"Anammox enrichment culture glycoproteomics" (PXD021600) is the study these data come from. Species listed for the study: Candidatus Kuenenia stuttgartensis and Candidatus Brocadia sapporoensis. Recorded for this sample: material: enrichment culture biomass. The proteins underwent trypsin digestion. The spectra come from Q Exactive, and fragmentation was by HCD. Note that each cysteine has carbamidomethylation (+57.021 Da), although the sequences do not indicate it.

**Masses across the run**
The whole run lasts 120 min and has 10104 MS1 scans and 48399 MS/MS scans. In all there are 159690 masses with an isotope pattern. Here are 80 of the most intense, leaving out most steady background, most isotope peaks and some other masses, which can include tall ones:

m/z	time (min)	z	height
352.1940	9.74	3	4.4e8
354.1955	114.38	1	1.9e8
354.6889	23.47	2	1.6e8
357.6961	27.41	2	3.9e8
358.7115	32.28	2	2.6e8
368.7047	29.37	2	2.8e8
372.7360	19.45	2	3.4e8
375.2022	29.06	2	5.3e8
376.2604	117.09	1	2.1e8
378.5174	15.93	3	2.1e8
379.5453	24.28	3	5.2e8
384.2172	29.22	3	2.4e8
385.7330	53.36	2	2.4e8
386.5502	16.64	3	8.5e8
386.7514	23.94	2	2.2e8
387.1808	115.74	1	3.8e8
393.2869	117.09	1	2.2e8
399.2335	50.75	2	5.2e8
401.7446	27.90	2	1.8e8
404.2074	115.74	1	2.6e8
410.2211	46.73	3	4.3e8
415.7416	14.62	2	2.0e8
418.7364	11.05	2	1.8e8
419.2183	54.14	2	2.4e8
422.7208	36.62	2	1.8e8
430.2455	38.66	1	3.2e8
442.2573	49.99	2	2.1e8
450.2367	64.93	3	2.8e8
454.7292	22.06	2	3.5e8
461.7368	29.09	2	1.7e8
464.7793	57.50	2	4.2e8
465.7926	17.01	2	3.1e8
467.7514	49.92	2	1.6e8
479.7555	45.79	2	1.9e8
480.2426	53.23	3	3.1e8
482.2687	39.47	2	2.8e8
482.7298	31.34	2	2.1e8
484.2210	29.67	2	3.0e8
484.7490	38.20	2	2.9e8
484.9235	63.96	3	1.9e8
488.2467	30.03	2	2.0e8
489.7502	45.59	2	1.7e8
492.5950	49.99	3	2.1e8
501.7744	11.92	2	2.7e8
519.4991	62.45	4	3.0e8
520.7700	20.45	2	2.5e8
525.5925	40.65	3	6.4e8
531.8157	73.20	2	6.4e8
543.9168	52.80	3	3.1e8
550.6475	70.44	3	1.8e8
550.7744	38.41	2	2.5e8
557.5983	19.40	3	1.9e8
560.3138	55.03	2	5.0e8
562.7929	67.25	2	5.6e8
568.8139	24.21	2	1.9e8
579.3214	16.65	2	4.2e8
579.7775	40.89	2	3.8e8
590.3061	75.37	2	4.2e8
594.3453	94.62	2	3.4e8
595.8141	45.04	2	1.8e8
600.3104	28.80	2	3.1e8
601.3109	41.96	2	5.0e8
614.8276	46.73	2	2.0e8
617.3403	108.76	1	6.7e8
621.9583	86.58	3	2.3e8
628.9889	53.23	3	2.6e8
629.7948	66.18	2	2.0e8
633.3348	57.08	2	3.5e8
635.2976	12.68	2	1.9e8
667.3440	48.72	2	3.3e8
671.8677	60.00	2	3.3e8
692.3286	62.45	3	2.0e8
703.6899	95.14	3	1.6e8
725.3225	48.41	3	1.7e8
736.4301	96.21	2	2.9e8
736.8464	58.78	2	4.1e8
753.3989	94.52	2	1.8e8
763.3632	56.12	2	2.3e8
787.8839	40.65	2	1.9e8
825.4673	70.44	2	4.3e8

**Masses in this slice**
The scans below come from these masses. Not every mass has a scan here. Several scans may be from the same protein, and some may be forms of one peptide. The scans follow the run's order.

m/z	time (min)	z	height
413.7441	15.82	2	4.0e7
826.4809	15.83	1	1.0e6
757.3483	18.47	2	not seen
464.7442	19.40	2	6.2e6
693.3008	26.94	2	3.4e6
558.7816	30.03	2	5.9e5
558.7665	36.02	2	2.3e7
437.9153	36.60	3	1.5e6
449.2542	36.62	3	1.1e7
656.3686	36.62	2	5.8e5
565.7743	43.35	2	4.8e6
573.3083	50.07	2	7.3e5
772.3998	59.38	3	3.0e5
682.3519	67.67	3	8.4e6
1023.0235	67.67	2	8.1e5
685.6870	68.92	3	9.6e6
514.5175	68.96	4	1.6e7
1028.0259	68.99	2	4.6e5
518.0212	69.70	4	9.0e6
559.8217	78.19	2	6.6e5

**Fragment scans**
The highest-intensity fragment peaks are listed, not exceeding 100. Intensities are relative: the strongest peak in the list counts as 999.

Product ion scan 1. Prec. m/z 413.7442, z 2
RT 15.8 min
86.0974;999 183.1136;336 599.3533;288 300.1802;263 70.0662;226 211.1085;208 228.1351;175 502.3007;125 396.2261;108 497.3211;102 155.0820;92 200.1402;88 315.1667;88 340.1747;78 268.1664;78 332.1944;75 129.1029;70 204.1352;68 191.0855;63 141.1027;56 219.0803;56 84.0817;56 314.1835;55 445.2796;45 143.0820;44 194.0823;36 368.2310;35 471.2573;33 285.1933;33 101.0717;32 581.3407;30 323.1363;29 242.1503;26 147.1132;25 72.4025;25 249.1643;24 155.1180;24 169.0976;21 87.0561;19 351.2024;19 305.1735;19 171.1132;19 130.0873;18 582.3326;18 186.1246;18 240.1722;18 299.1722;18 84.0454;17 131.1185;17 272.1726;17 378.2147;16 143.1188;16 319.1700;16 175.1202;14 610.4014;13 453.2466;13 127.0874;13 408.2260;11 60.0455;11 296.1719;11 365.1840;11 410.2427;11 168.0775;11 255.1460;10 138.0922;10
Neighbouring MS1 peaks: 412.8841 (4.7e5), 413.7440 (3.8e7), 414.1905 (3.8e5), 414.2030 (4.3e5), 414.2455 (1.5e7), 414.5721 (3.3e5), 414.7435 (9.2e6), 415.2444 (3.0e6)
Rank 1: LNPGLQGK
Confidence: confident
Assigned peaks:
70.07 immonium P
84.05 immonium Q-NH3
84.08 immonium K-NH3
86.10 immonium L/I
87.06 immonium N
101.07 immonium Q
127.09 int. PG-CO
129.10 y1-H2O
130.09 y1-NH3
143.12 int. GL-CO
147.11 y1
155.08 int. PG
171.11 int. GL
186.12 y2-H2O
200.14 a2
204.14 y2
211.11 b2-NH3
228.14 b2
242.15 int. LQ
268.17 int. PGL
299.17 int. GLQ
300.18 y6^2
314.18 y3-H2O
315.17 y3-NH3
332.19 y3
365.18 b4-NH3
396.23 int. PGLQ
445.28 y4
453.25 int. PGLQG
502.30 y5
582.33 y6-NH3
599.35 y6

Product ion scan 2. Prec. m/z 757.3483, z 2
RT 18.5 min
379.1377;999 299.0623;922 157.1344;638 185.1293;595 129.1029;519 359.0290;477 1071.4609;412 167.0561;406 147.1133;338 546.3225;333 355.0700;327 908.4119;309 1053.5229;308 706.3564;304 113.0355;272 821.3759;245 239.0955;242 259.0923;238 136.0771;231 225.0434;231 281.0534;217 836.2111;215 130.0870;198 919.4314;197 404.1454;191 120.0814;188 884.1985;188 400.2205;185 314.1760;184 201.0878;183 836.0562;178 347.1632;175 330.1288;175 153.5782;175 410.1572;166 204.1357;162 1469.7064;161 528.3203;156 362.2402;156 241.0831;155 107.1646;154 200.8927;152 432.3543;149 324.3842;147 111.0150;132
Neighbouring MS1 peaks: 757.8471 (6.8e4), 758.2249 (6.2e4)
Rank 1: LAEEYSDCPSSKK
Confidence: confident
Assigned peaks:
129.10 y1-H2O
130.09 y1-NH3
136.08 immonium Y
147.11 y1
157.13 a2
185.13 b2
314.18 b3
330.13 int. AEE
362.24 y3
400.22 int. PSSK
528.32 y5-H2O
546.32 y5
706.36 y6
821.38 y7
908.41 y8
1071.46 y9

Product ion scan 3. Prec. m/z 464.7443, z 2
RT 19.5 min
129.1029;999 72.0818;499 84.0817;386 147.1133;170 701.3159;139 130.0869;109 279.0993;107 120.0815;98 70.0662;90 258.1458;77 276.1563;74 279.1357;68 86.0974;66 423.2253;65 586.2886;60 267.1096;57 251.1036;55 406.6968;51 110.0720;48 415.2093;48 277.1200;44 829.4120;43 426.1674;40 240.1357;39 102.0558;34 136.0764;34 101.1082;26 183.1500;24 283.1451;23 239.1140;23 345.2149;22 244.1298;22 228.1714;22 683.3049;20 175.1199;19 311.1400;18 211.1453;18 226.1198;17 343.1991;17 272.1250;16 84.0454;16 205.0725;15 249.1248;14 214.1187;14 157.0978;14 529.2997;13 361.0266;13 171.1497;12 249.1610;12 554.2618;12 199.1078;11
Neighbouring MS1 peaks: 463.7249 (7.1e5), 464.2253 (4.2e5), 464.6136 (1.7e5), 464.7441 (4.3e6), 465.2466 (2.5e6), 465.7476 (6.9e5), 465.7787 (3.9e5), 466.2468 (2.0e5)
Rank 1: VKDYFEK
Confidence: confident
Assigned peaks:
72.08 immonium V
84.05 immonium E-H2O
84.08 immonium K-NH3
101.11 immonium K
102.06 immonium E
120.08 immonium F
129.10 y1-H2O
130.09 y1-NH3
136.08 immonium Y
147.11 y1
211.15 b2-NH3
228.17 b2
258.15 y2-H2O
276.16 y2
343.20 b3
406.70 y6-NH3^2
415.21 y6^2
423.23 y3
426.17 int. DYF
554.26 int. KDYF
586.29 y4
683.30 y5-H2O
701.32 y5
829.41 y6

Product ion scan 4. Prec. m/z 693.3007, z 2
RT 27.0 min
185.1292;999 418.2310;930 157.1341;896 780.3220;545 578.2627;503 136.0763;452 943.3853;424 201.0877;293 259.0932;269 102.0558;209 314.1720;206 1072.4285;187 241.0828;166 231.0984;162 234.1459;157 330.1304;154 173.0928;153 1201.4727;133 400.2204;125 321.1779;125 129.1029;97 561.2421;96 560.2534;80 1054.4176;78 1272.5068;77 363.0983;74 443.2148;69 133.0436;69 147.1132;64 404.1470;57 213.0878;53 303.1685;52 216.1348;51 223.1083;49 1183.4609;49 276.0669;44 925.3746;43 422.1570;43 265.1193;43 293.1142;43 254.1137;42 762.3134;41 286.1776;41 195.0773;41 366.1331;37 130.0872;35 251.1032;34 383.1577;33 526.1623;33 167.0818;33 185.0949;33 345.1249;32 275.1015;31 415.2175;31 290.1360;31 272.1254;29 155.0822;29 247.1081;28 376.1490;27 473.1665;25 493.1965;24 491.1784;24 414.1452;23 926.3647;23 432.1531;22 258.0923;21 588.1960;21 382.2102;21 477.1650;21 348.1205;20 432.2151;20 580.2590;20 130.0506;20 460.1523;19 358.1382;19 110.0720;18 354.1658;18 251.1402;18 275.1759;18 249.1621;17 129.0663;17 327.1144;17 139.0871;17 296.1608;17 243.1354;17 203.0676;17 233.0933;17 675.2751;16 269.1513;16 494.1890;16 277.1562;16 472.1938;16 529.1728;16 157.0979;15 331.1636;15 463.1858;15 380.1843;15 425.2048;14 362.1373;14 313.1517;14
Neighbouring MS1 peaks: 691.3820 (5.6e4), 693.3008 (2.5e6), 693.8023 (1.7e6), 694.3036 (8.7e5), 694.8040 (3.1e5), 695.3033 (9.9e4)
Against scan 2, the neutral mass is about 128.10 Da lighter. The peaks in common include scan 2's b2, b3 and y1. Moved by the same mass: scan 2's y3 to 234.15 (y2 here), y5 to 418.23 (y4 here), y6 to 578.26 (y5 here), y8 to 780.32 (y7 here), y9 to 943.39 (y8 here).
Rank 1: LAEEYSDCPSSK
Confidence: confident
Assigned peaks:
102.06 immonium E
129.10 y1-H2O
130.09 y1-NH3
133.04 immonium C(cam)
136.08 immonium Y
147.11 y1
157.13 a2
173.09 int. AE-CO
185.13 b2
201.09 int. AE
203.07 int. SD
216.13 y2-H2O
223.11 int. YS-CO
231.10 int. EE-CO
233.09 int. YS-H2O
234.15 y2
241.08 int. EE-H2O
251.10 int. YS
254.11 int. PSS-H2O
258.09 int. CP
259.09 int. EE
265.12 int. EY-CO
272.13 int. PSS
275.10 int. EY-H2O
276.07 int. DC
286.18 a3
293.11 int. EY
296.16 b3-H2O
303.17 y3-H2O
314.17 b3
321.18 y3
327.11 int. CPS-H2O
330.13 int. AEE
345.12 int. CPS
348.12 int. YSD-H2O
363.10 int. SDC
366.13 int. YSD
400.22 y4-H2O
404.15 int. EEY-H2O
415.22 a4
418.23 y4
422.16 int. EEY
425.20 b4-H2O
432.15 int. CPSS
443.21 b4
460.15 int. SDCP
472.19 y8^2
493.20 int. AEEY
526.16 int. YSDC
560.25 y5-H2O
578.26 y5
675.28 y6-H2O
762.31 y7-H2O
780.32 y7
925.37 y8-H2O
926.36 y8-NH3
943.39 y8
1054.42 y9-H2O
1072.43 y9
1183.46 y10-H2O
1201.47 y10
1272.51 y11

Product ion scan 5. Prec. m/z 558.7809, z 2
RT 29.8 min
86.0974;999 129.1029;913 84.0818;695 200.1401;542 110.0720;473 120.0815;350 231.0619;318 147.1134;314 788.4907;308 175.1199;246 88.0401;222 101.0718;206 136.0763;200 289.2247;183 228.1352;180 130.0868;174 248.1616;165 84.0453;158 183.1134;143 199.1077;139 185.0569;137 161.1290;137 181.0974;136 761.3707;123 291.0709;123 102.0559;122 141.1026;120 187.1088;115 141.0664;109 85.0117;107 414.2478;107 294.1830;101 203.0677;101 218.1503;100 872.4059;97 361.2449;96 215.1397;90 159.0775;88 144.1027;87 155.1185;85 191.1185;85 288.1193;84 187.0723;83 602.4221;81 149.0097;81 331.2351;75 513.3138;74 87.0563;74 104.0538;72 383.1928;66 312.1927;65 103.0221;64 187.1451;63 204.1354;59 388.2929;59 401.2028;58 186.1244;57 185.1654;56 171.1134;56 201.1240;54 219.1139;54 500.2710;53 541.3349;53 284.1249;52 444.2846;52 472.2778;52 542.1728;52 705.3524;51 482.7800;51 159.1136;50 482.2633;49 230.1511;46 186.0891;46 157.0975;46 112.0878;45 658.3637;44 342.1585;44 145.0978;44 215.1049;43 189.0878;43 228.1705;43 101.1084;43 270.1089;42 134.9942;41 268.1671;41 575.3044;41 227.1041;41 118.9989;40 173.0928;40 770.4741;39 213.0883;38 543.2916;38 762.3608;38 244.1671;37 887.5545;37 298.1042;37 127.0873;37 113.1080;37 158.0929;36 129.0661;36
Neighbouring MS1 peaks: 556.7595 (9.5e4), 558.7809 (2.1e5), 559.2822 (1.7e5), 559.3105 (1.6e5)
Rank 1: NLQGEEDLAK
Confidence: confident
Assigned peaks:
84.05 immonium E-H2O
84.08 immonium K-NH3
86.10 immonium L/I
87.06 a1
88.04 immonium D
101.07 immonium Q
101.11 immonium K
102.06 immonium E
129.10 y1-H2O
130.09 y1-NH3
147.11 y1
200.14 a2
201.12 y2-NH3
218.15 y2
228.14 b2
331.24 y3
575.30 y5
761.37 y7
872.41 y8-NH3

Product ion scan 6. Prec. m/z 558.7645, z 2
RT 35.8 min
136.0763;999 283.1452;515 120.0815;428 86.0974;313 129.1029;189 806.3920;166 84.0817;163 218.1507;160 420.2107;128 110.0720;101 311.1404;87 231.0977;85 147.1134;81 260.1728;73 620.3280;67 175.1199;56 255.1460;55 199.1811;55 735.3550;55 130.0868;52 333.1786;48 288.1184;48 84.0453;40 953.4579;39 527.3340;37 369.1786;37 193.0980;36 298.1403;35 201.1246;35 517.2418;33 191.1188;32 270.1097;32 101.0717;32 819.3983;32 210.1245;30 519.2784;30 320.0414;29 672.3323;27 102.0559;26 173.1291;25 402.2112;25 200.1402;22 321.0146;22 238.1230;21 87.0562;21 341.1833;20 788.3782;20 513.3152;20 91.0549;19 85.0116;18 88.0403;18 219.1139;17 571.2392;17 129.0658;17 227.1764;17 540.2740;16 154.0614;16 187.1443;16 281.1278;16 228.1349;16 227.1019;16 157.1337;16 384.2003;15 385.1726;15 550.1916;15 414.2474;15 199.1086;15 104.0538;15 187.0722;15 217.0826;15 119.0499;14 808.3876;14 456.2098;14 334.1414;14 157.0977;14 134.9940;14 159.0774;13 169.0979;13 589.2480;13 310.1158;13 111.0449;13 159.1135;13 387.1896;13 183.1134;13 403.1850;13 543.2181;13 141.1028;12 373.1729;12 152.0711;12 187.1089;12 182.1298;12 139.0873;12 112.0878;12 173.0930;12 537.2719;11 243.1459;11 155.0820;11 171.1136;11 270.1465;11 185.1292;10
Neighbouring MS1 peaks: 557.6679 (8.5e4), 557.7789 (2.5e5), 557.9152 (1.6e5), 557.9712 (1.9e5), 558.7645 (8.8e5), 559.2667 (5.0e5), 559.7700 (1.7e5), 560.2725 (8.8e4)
Rank 1: YFADTVSDAK
Confidence: confident
Assigned peaks:
84.08 immonium K-NH3
88.04 immonium D
120.08 immonium F
129.10 y1-H2O
130.09 y1-NH3
136.08 immonium Y
147.11 y1
159.08 int. AD-CO
159.11 int. VS-CO
169.10 int. VS-H2O
187.07 int. AD
187.11 int. VS
191.12 int. FA-CO
200.14 y2-H2O
201.12 y2-NH3
217.08 int. DT
218.15 y2
219.11 int. FA
270.11 int. ADT-H2O
283.15 a2
288.12 int. ADT
311.14 b2
333.18 y3
334.14 int. FAD
373.17 int. VSDA
387.19 int. ADTV
403.19 y4-NH3
420.21 y4
519.28 y5
620.33 y6
735.36 y7
788.38 y8-H2O
806.39 y8
953.46 y9

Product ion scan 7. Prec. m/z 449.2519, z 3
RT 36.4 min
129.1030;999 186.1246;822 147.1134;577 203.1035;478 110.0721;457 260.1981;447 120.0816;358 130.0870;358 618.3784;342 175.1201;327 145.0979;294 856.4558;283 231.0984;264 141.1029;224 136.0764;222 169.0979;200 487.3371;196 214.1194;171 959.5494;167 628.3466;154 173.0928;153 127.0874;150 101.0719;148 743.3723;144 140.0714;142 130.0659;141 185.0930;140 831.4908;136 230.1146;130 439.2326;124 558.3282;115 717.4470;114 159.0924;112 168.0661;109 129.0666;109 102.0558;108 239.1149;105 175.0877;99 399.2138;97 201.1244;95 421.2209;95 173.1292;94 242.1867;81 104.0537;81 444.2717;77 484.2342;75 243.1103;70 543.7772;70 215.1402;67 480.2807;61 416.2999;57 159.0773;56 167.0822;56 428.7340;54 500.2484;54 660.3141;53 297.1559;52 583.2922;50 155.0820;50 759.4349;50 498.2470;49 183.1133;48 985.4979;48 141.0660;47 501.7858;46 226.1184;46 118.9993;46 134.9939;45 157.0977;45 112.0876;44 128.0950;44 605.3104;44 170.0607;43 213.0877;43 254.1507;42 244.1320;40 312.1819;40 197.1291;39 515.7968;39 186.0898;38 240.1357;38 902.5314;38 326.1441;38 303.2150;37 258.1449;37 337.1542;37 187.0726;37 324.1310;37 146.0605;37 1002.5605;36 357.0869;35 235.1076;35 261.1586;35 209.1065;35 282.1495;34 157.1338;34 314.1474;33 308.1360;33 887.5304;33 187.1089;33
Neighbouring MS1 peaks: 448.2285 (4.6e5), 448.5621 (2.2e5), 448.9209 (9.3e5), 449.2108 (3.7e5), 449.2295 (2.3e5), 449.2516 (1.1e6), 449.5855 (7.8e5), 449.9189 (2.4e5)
Rank 1: TELDKVREDIK
Confidence: confident
Assigned peaks:
102.06 immonium E
112.09 immonium R-NH3
129.10 y1-H2O
130.09 y1-NH3
147.11 y1
203.10 a2
213.09 b2-H2O
231.10 b2
242.19 y2-H2O
260.20 y2
444.27 y7^2
500.25 int. VRED
501.79 y8^2
543.78 b9^2
558.33 y9^2
759.43 y6
887.53 y7
1002.56 y8
Probably mixed in: NVTAGANVMALKR/3 at m/z 448.92, with y1 175.12, b2 214.12, y2 303.22, y3 416.30, y4 487.34, y5 618.38, y6 717.45, y7 831.49, y8 902.53, y9 959.55

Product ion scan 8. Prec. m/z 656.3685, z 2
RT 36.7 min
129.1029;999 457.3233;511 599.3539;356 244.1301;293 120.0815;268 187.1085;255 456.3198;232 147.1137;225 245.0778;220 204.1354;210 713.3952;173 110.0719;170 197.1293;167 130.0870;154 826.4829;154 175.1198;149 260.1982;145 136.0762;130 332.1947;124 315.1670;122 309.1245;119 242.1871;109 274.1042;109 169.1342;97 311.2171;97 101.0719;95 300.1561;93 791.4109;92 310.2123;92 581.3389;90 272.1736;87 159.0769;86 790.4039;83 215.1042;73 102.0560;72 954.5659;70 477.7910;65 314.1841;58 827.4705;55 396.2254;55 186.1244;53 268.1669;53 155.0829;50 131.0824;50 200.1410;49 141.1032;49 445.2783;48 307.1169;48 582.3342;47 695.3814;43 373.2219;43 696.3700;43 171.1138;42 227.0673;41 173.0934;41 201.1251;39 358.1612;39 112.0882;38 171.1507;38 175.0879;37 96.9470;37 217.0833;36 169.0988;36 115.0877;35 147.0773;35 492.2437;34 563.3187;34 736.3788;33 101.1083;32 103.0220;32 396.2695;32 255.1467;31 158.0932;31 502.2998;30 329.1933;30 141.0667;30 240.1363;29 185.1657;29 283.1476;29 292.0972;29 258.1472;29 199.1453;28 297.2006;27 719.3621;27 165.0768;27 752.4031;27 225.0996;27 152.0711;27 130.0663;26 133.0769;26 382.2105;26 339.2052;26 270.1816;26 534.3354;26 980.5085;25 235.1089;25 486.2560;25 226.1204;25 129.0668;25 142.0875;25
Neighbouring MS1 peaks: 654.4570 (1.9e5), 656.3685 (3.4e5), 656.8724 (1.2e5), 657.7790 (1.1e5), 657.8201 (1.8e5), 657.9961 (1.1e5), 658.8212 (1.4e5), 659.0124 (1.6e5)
Relative to scan 1, this peptide measures about 485.25 Da heavier. The peaks in common include that scan's y1, y2, y3, y4, y5 and y6.
Rank 1: EDIKLNPGLQGK
Confidence: confident
Assigned peaks:
101.07 immonium Q
101.11 immonium K
102.06 a1
129.10 y1-H2O
130.09 y1-NH3
147.11 y1
186.12 y2-H2O
187.11 y2-NH3
204.14 y2
217.08 a2
227.07 b2-H2O
245.08 b2
268.17 int. PGL
314.18 y3-H2O
315.17 y3-NH3
332.19 y3
358.16 b3
382.21 int. LNPG
396.23 int. PGLQ
445.28 y4
477.79 y9^2
486.26 b4
502.30 y5
534.34 y10^2
599.35 y6
695.38 b6-H2O
826.48 y8

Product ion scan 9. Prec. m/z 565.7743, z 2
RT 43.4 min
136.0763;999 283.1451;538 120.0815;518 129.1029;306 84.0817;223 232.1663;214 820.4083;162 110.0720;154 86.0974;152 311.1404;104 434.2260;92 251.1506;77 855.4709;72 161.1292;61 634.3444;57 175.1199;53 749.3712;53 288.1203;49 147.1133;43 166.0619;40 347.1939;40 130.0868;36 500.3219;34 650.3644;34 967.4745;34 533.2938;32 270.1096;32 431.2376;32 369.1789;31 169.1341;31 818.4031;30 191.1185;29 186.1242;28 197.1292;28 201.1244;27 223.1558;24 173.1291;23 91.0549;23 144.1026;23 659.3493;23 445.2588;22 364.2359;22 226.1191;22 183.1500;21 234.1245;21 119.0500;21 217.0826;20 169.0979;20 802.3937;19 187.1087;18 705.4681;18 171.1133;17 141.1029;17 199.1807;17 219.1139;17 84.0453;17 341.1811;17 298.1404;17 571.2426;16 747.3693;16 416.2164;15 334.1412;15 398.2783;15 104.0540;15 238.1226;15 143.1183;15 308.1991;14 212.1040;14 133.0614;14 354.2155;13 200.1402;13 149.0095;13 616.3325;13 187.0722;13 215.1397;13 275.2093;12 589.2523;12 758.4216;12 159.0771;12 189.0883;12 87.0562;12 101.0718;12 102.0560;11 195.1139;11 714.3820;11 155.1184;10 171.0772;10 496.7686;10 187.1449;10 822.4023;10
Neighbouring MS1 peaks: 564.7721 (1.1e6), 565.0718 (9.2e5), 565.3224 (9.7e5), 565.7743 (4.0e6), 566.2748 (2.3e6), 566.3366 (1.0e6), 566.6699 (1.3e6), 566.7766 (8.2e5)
Rank 1: no reliable match

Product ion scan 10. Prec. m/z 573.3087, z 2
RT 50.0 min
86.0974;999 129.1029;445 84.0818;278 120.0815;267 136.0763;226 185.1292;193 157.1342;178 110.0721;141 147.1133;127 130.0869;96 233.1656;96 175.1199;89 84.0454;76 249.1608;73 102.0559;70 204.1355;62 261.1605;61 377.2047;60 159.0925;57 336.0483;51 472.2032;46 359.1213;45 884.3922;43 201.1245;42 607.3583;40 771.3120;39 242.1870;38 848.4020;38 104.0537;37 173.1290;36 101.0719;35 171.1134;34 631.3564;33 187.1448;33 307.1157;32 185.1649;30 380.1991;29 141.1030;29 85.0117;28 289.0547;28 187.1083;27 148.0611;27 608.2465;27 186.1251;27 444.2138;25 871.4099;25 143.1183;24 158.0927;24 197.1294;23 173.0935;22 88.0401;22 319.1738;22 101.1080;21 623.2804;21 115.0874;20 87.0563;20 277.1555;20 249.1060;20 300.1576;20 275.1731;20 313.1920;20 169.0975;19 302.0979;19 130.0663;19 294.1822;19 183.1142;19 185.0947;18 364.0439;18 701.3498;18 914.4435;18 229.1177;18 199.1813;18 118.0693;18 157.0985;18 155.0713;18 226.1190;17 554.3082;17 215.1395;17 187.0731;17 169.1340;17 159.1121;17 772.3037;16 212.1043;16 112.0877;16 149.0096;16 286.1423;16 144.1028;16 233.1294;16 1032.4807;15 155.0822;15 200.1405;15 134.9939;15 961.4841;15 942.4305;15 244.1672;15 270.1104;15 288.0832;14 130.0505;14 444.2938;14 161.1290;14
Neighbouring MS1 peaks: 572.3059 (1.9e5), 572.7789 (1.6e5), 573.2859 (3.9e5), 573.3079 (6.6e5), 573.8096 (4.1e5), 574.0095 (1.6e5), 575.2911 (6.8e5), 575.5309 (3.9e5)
Rank 1: IAIGDDALKTE
Confidence: tentative
Other contenders: ALLEDEEAKK, doubtful
The evidence is split between these peptides.
Assigned peaks under the best match:
84.05 immonium E-H2O
84.08 immonium K-NH3
86.10 immonium L/I
88.04 immonium D
101.11 immonium K
102.06 immonium E
130.05 y1-H2O
148.06 y1
157.13 a2
185.13 b2
249.11 y2
286.14 int. IGD
288.08 int. GDD
300.16 int. DAL
302.10 int. DDA
359.12 int. GDDA
377.20 y3
848.40 y8
961.48 y9

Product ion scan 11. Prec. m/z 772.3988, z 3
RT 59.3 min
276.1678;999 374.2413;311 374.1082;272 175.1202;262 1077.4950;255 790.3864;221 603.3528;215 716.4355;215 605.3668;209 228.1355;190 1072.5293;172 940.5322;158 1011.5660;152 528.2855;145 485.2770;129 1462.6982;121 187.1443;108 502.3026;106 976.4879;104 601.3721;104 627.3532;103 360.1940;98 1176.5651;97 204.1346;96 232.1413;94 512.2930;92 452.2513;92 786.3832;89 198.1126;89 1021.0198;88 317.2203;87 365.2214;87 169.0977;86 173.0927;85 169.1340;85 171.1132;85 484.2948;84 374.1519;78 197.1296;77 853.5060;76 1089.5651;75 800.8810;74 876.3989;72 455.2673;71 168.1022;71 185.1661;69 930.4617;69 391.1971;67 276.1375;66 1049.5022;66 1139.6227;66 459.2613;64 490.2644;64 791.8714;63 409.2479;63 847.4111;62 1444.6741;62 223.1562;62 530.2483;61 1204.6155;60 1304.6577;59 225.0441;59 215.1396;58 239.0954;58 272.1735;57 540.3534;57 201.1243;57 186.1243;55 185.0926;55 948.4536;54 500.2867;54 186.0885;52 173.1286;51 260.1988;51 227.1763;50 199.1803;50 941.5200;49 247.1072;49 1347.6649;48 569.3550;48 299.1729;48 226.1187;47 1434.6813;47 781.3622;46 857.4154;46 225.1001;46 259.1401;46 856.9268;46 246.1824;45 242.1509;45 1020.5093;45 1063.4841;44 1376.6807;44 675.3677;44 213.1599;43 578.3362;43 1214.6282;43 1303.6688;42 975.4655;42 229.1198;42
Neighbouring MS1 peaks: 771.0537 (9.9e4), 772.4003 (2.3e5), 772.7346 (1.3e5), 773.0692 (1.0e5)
Rank 1: NRQIYDGTEVQASHILVDTR
Confidence: confident
Assigned peaks:
175.12 y1
259.14 y2-NH3
276.17 y2
299.17 int. VQA
391.20 y3
490.26 y4
512.29 b4
530.25 b9-H2O^2
603.35 y5
675.37 b5
716.44 y6
790.39 b6
791.87 b14-NH3^2
847.41 b7
853.51 y7
856.93 b15^2
930.46 b8-H2O
940.53 y8
948.45 b8
1011.57 y9
1020.51 b18^2
1021.02 b18^2 M+1
1049.50 a9
1077.50 b9
1139.62 y10
1176.57 b10
1444.67 b13-H2O
1462.70 b13

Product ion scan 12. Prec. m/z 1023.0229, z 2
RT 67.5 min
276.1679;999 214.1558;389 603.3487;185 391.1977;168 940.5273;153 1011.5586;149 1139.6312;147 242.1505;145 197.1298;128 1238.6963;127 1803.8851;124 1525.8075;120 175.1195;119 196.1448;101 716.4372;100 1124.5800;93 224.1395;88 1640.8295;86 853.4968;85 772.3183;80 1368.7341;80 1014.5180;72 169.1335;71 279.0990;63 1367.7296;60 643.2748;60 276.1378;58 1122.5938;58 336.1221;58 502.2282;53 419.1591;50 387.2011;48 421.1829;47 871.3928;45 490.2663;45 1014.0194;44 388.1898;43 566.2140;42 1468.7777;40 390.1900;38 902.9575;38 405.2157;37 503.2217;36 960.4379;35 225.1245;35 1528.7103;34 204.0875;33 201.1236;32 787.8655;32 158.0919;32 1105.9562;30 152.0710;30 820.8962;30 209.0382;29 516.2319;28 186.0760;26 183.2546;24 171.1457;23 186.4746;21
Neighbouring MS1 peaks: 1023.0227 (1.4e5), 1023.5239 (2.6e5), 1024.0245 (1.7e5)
Against scan 11, this peptide measures about 270.14 Da lighter. The peaks in common include that scan's y3, y4, y5, y6, y7, y8, y9 and y10. Moved by the same mass: scan 11's b4 to 242.15 (b2 here), b5 to 405.22 (b3 here).
Rank 1: QIYDGTEVQASHILVDTR
Confidence: confident
Assigned peaks:
158.09 y1-NH3
175.12 y1
214.16 a2
224.14 b2-H2O
225.12 b2-NH3
242.15 b2
276.17 y2
279.10 int. YD
336.12 int. YDG
387.20 b3-H2O
388.19 b3-NH3
391.20 y3
405.22 b3
490.27 y4
502.23 b4-H2O
503.22 b4-NH3
603.35 y5
716.44 y6
853.50 y7
940.53 y8
1011.56 y9
1014.02 precursor-H2O^2
1014.52 precursor-NH3^2
1122.59 y10-NH3
1139.63 y10
1238.70 y11
1367.73 y12
1368.73 y12 M+1
1468.78 y13
1525.81 y14
1640.83 y15
1803.89 y16

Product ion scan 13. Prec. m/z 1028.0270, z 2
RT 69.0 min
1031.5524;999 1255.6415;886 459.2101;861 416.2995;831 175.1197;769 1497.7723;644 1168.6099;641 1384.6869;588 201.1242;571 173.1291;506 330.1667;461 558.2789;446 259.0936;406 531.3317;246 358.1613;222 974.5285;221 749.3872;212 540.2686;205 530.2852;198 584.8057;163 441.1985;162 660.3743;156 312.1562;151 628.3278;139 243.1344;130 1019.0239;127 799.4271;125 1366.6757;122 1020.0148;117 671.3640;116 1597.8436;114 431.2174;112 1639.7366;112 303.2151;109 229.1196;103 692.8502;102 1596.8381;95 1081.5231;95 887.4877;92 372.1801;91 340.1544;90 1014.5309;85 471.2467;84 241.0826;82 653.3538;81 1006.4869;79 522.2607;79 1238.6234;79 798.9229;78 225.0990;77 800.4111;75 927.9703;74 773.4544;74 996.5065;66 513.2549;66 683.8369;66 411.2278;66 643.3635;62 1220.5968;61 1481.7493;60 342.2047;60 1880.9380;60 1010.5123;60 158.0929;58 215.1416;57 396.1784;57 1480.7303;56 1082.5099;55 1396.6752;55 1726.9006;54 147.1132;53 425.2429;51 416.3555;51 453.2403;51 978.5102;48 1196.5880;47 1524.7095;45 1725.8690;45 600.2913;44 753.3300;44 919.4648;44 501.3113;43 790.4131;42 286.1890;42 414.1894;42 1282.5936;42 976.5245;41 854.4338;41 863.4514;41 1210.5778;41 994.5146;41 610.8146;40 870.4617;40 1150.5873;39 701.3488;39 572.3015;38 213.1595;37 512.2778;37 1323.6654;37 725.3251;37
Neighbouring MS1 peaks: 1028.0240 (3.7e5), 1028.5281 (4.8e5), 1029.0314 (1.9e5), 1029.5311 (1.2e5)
Rank 1: SLEEVLESHGSNIEDLKR
Confidence: confident
Assigned peaks:
158.09 y1-NH3
173.13 a2
175.12 y1
201.12 b2
213.16 int. VL
215.14 int. LE-CO
225.10 int. SH
229.12 int. EV
241.08 int. EE-H2O
243.13 int. LE
259.09 int. EE
286.19 y2-NH3
303.22 y2
312.16 b3-H2O
330.17 b3
340.15 int. EEV-H2O
342.20 int. EVL
358.16 int. EEV
372.18 int. LEE
416.30 y3
431.22 a4
441.20 b4-H2O
459.21 b4
471.25 int. LEEV
530.29 a5
531.33 y4
540.27 b5-H2O
558.28 b5
584.81 y10^2
628.33 y11^2
653.35 b6-H2O
660.37 y5
671.36 b6
683.84 y12-H2O^2
692.85 y12^2
749.39 y13^2
773.45 y6
790.41 y14-NH3^2
798.92 y14^2
799.43 y14^2 M+1
800.41 b7
854.43 y15-H2O^2
863.45 y15^2
870.46 y7-NH3
887.49 y7
927.97 y16^2
974.53 y8
1006.49 b9-H2O
1014.53 y9-NH3
1019.02 precursor-H2O^2
1031.55 y9
1081.52 b10
1168.61 y10
1238.62 y11-NH3
1255.64 y11
1282.59 b12
1366.68 y12-H2O
1384.69 y12
1480.73 y13-NH3
1497.77 y13
1524.71 b14
1596.84 y14
1597.84 y14 M+1
1639.74 b15
1725.87 y15
1880.94 b17

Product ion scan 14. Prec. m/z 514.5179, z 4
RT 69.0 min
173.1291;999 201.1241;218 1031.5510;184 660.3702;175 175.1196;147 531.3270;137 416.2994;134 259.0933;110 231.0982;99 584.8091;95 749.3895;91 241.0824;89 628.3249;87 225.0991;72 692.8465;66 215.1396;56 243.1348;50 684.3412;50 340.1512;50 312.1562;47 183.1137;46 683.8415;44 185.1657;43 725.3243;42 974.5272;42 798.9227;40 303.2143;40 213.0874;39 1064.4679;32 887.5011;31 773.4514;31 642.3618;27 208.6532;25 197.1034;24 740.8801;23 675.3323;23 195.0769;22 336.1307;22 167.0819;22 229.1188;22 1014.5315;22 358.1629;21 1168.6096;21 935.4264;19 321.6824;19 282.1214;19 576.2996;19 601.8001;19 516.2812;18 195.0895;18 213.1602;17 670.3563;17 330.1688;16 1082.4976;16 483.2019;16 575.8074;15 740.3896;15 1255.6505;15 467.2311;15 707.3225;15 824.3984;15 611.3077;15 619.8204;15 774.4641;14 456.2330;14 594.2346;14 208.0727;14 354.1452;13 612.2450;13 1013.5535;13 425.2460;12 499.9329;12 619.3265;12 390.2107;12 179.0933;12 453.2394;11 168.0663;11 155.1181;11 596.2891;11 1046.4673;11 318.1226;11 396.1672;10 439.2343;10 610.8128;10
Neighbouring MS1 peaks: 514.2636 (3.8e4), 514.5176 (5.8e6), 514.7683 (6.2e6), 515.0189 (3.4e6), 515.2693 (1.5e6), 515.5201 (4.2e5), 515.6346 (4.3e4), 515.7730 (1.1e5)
Same neutral mass as scan 13, at another charge and at about the same time. Recurring here: scan 13's y9, y10, y10^2, y11, y11^2, y12^2, y13^2 and y14^2.
Rank 1: SLEEVLESHGSNIEDLKR
Confidence: confident
Assigned peaks:
173.13 a2
175.12 y1
183.11 b2-H2O
185.17 int. VL-CO
195.09 int. HG
197.10 int. SH-CO
201.12 b2
208.65 y3^2
213.16 int. VL
215.14 int. LE-CO
225.10 int. SH
229.12 int. EV
231.10 int. EE-CO
241.08 int. EE-H2O
243.13 int. LE
259.09 int. EE
282.12 int. SHG
303.21 y2
312.16 b3-H2O
321.68 y5-H2O^2
330.17 b3
336.13 int. ESH-H2O
340.15 int. EEV-H2O
354.15 int. ESH
358.16 int. EEV
390.21 y10^3
396.17 int. HGSN
416.30 y3
499.93 y13^3
516.28 y9^2
531.33 y4
575.81 y10-H2O^2
576.30 y10-NH3^2
584.81 y10^2
628.32 y11^2
642.36 y5-H2O
660.37 y5
683.84 y12-H2O^2
684.34 y12-H2O^2 M+1
692.85 y12^2
740.39 y13-H2O^2
740.88 y13-NH3^2
749.39 y13^2
773.45 y6
798.92 y14^2
887.50 y7
974.53 y8
1014.53 y9-NH3
1031.55 y9
1168.61 y10
1255.65 y11

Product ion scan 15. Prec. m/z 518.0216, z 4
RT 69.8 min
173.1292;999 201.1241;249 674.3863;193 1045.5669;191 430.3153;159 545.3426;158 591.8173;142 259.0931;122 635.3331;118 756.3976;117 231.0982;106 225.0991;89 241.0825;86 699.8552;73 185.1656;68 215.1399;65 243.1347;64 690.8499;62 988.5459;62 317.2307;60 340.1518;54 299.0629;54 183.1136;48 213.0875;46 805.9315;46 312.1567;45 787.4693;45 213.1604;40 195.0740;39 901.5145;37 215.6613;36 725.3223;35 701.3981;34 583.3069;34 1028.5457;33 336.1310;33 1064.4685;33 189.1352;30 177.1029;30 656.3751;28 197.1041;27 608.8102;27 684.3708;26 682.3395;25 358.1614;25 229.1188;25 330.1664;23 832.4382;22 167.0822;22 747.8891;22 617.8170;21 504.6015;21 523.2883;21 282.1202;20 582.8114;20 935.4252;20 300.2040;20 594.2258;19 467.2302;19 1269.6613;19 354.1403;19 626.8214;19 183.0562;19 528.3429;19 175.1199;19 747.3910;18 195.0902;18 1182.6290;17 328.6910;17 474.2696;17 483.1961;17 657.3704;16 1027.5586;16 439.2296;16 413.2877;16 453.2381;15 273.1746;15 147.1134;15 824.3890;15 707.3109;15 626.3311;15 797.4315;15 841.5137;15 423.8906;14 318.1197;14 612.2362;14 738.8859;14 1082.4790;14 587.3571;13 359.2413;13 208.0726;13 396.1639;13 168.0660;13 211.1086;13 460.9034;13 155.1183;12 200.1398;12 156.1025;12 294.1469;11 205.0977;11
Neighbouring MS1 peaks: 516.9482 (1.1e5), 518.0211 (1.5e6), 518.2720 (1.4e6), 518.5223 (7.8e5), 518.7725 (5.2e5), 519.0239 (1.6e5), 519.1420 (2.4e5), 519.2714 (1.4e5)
Compared with scan 14, the neutral mass is about 14.01 Da heavier. The peaks in common include that scan's b2, b3 and y1. Shifted by that mass, divided by the ion's charge: scan 14's y2 to 317.23, y3 to 430.32, y3^2 to 215.66, y4 to 545.34, y5 to 674.39.
Rank 1: SLEEVLESHGSNIEDLK[+14.0157]R
Confidence: tentative
Other contenders: SLEEVLESHGSNIEDLKR[+14.0157], doubtful
The site of the modification is ambiguous.
Assigned peaks under the best match:
173.13 a2
175.12 y1
183.11 b2-H2O
185.17 int. VL-CO
195.09 int. HG
197.10 int. SH-CO
201.12 b2
211.11 int. EV-H2O
213.16 int. VL
215.14 int. LE-CO
215.66 y3^2
225.10 int. SH
229.12 int. EV
231.10 int. EE-CO
241.08 int. EE-H2O
243.13 int. LE
259.09 int. EE
273.17 y4^2
282.12 int. SHG
300.20 y2-NH3
312.16 b3-H2O
317.23 y2
328.69 y5-H2O^2
330.17 b3
336.13 int. ESH-H2O
340.15 int. EEV-H2O
354.14 int. ESH
358.16 int. EEV
396.16 int. HGSN
413.29 y3-NH3
423.89 y11^3
430.32 y3
467.23 int. LESH
504.60 y13^3
523.29 y9^2
545.34 y4
582.81 y10-H2O^2
583.31 y10-NH3^2
591.82 y10^2
626.33 y11-H2O^2
626.82 y11-NH3^2
635.33 y11^2
656.38 y5-H2O
674.39 y5
690.85 y12-H2O^2
699.86 y12^2
747.39 y13-H2O^2
747.89 y13-NH3^2
756.40 y13^2
787.47 y6
805.93 y14^2
901.51 y7
988.55 y8
1027.56 y9-H2O
1028.55 y9-NH3
1045.57 y9
1182.63 y10
1269.66 y11

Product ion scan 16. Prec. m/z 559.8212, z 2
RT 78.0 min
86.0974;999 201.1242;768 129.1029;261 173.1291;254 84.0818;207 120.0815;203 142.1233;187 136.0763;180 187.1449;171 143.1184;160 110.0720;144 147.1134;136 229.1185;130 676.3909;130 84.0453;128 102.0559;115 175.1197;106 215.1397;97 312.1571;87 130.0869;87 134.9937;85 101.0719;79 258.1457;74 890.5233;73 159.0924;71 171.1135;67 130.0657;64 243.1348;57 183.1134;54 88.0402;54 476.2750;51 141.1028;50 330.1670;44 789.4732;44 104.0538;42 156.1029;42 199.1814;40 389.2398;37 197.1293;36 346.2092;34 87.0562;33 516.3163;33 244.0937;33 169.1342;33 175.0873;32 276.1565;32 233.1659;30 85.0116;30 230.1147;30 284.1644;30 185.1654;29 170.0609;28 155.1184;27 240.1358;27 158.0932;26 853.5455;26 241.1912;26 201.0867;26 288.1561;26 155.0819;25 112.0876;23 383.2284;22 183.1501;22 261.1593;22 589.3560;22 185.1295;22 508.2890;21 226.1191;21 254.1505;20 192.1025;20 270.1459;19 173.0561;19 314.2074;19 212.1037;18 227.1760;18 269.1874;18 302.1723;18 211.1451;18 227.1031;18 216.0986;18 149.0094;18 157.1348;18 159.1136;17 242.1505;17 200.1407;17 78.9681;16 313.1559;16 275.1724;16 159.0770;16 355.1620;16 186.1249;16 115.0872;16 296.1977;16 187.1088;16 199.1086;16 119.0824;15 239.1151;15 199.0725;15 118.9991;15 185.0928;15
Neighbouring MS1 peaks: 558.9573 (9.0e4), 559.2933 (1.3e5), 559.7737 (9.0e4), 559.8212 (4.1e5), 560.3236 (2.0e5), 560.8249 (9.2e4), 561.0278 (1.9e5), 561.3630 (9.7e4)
Rank 1: DITISLSLEK
Confidence: confident
Assigned peaks:
84.05 immonium E-H2O
84.08 immonium K-NH3
86.10 immonium L/I
88.04 a1
102.06 immonium E
129.10 y1-H2O
130.09 y1-NH3
147.11 y1
187.14 int. IT-CO
197.13 int. IT-H2O
201.12 a2
215.14 int. IT
229.12 b2
243.13 int. LE
258.15 y2-H2O
270.15 int. SLS-H2O
276.16 y2
288.16 int. SLS
296.20 int. ISL-H2O
302.17 a3
312.16 b3-H2O
314.21 int. ISL
330.17 b3
389.24 y3
476.28 y4
589.36 y5
676.39 y6
789.47 y7
890.52 y8

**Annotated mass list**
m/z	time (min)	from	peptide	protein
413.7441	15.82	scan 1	LNPGLQGK	surA
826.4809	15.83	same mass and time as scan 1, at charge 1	LNPGLQGK	surA
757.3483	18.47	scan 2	LAEEYSDCPSSKK	surA
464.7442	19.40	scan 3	VKDYFEK	surA
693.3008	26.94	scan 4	LAEEYSDCPSSK	surA
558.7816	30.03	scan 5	NLQGEEDLAK	surA
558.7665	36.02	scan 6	YFADTVSDAK	surA
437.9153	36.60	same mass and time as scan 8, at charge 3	EDIKLNPGLQGK	surA
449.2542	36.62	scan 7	TELDKVREDIK	surA
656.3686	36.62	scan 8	EDIKLNPGLQGK	surA
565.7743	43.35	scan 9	no label	-
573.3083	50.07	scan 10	IAIGDDALKTE (only a guess)	surA, if the peptide is right
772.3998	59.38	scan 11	NRQIYDGTEVQASHILVDTR	surA
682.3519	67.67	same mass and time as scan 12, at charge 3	QIYDGTEVQASHILVDTR	surA
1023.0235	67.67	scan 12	QIYDGTEVQASHILVDTR	surA
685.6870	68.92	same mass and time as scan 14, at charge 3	SLEEVLESHGSNIEDLKR	surA
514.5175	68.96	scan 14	SLEEVLESHGSNIEDLKR	surA
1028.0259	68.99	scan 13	SLEEVLESHGSNIEDLKR	surA
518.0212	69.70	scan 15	SLEEVLESHGSNIEDLK[+14.0157]R (site uncertain)	surA
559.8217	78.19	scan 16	DITISLSLEK	surA

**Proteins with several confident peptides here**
- Scans 1, 2, 3, 4, 5, 6, 7, 8, 11, 12, 13, 14, 15 and 16: 12 peptides of peptidylprolyl isomerase (surA, Q1PW67, Kuenenia stuttgartiensis). These scans cover residues 119-212 and 234-246 of its 333 residues. Scan 10 may belong here too.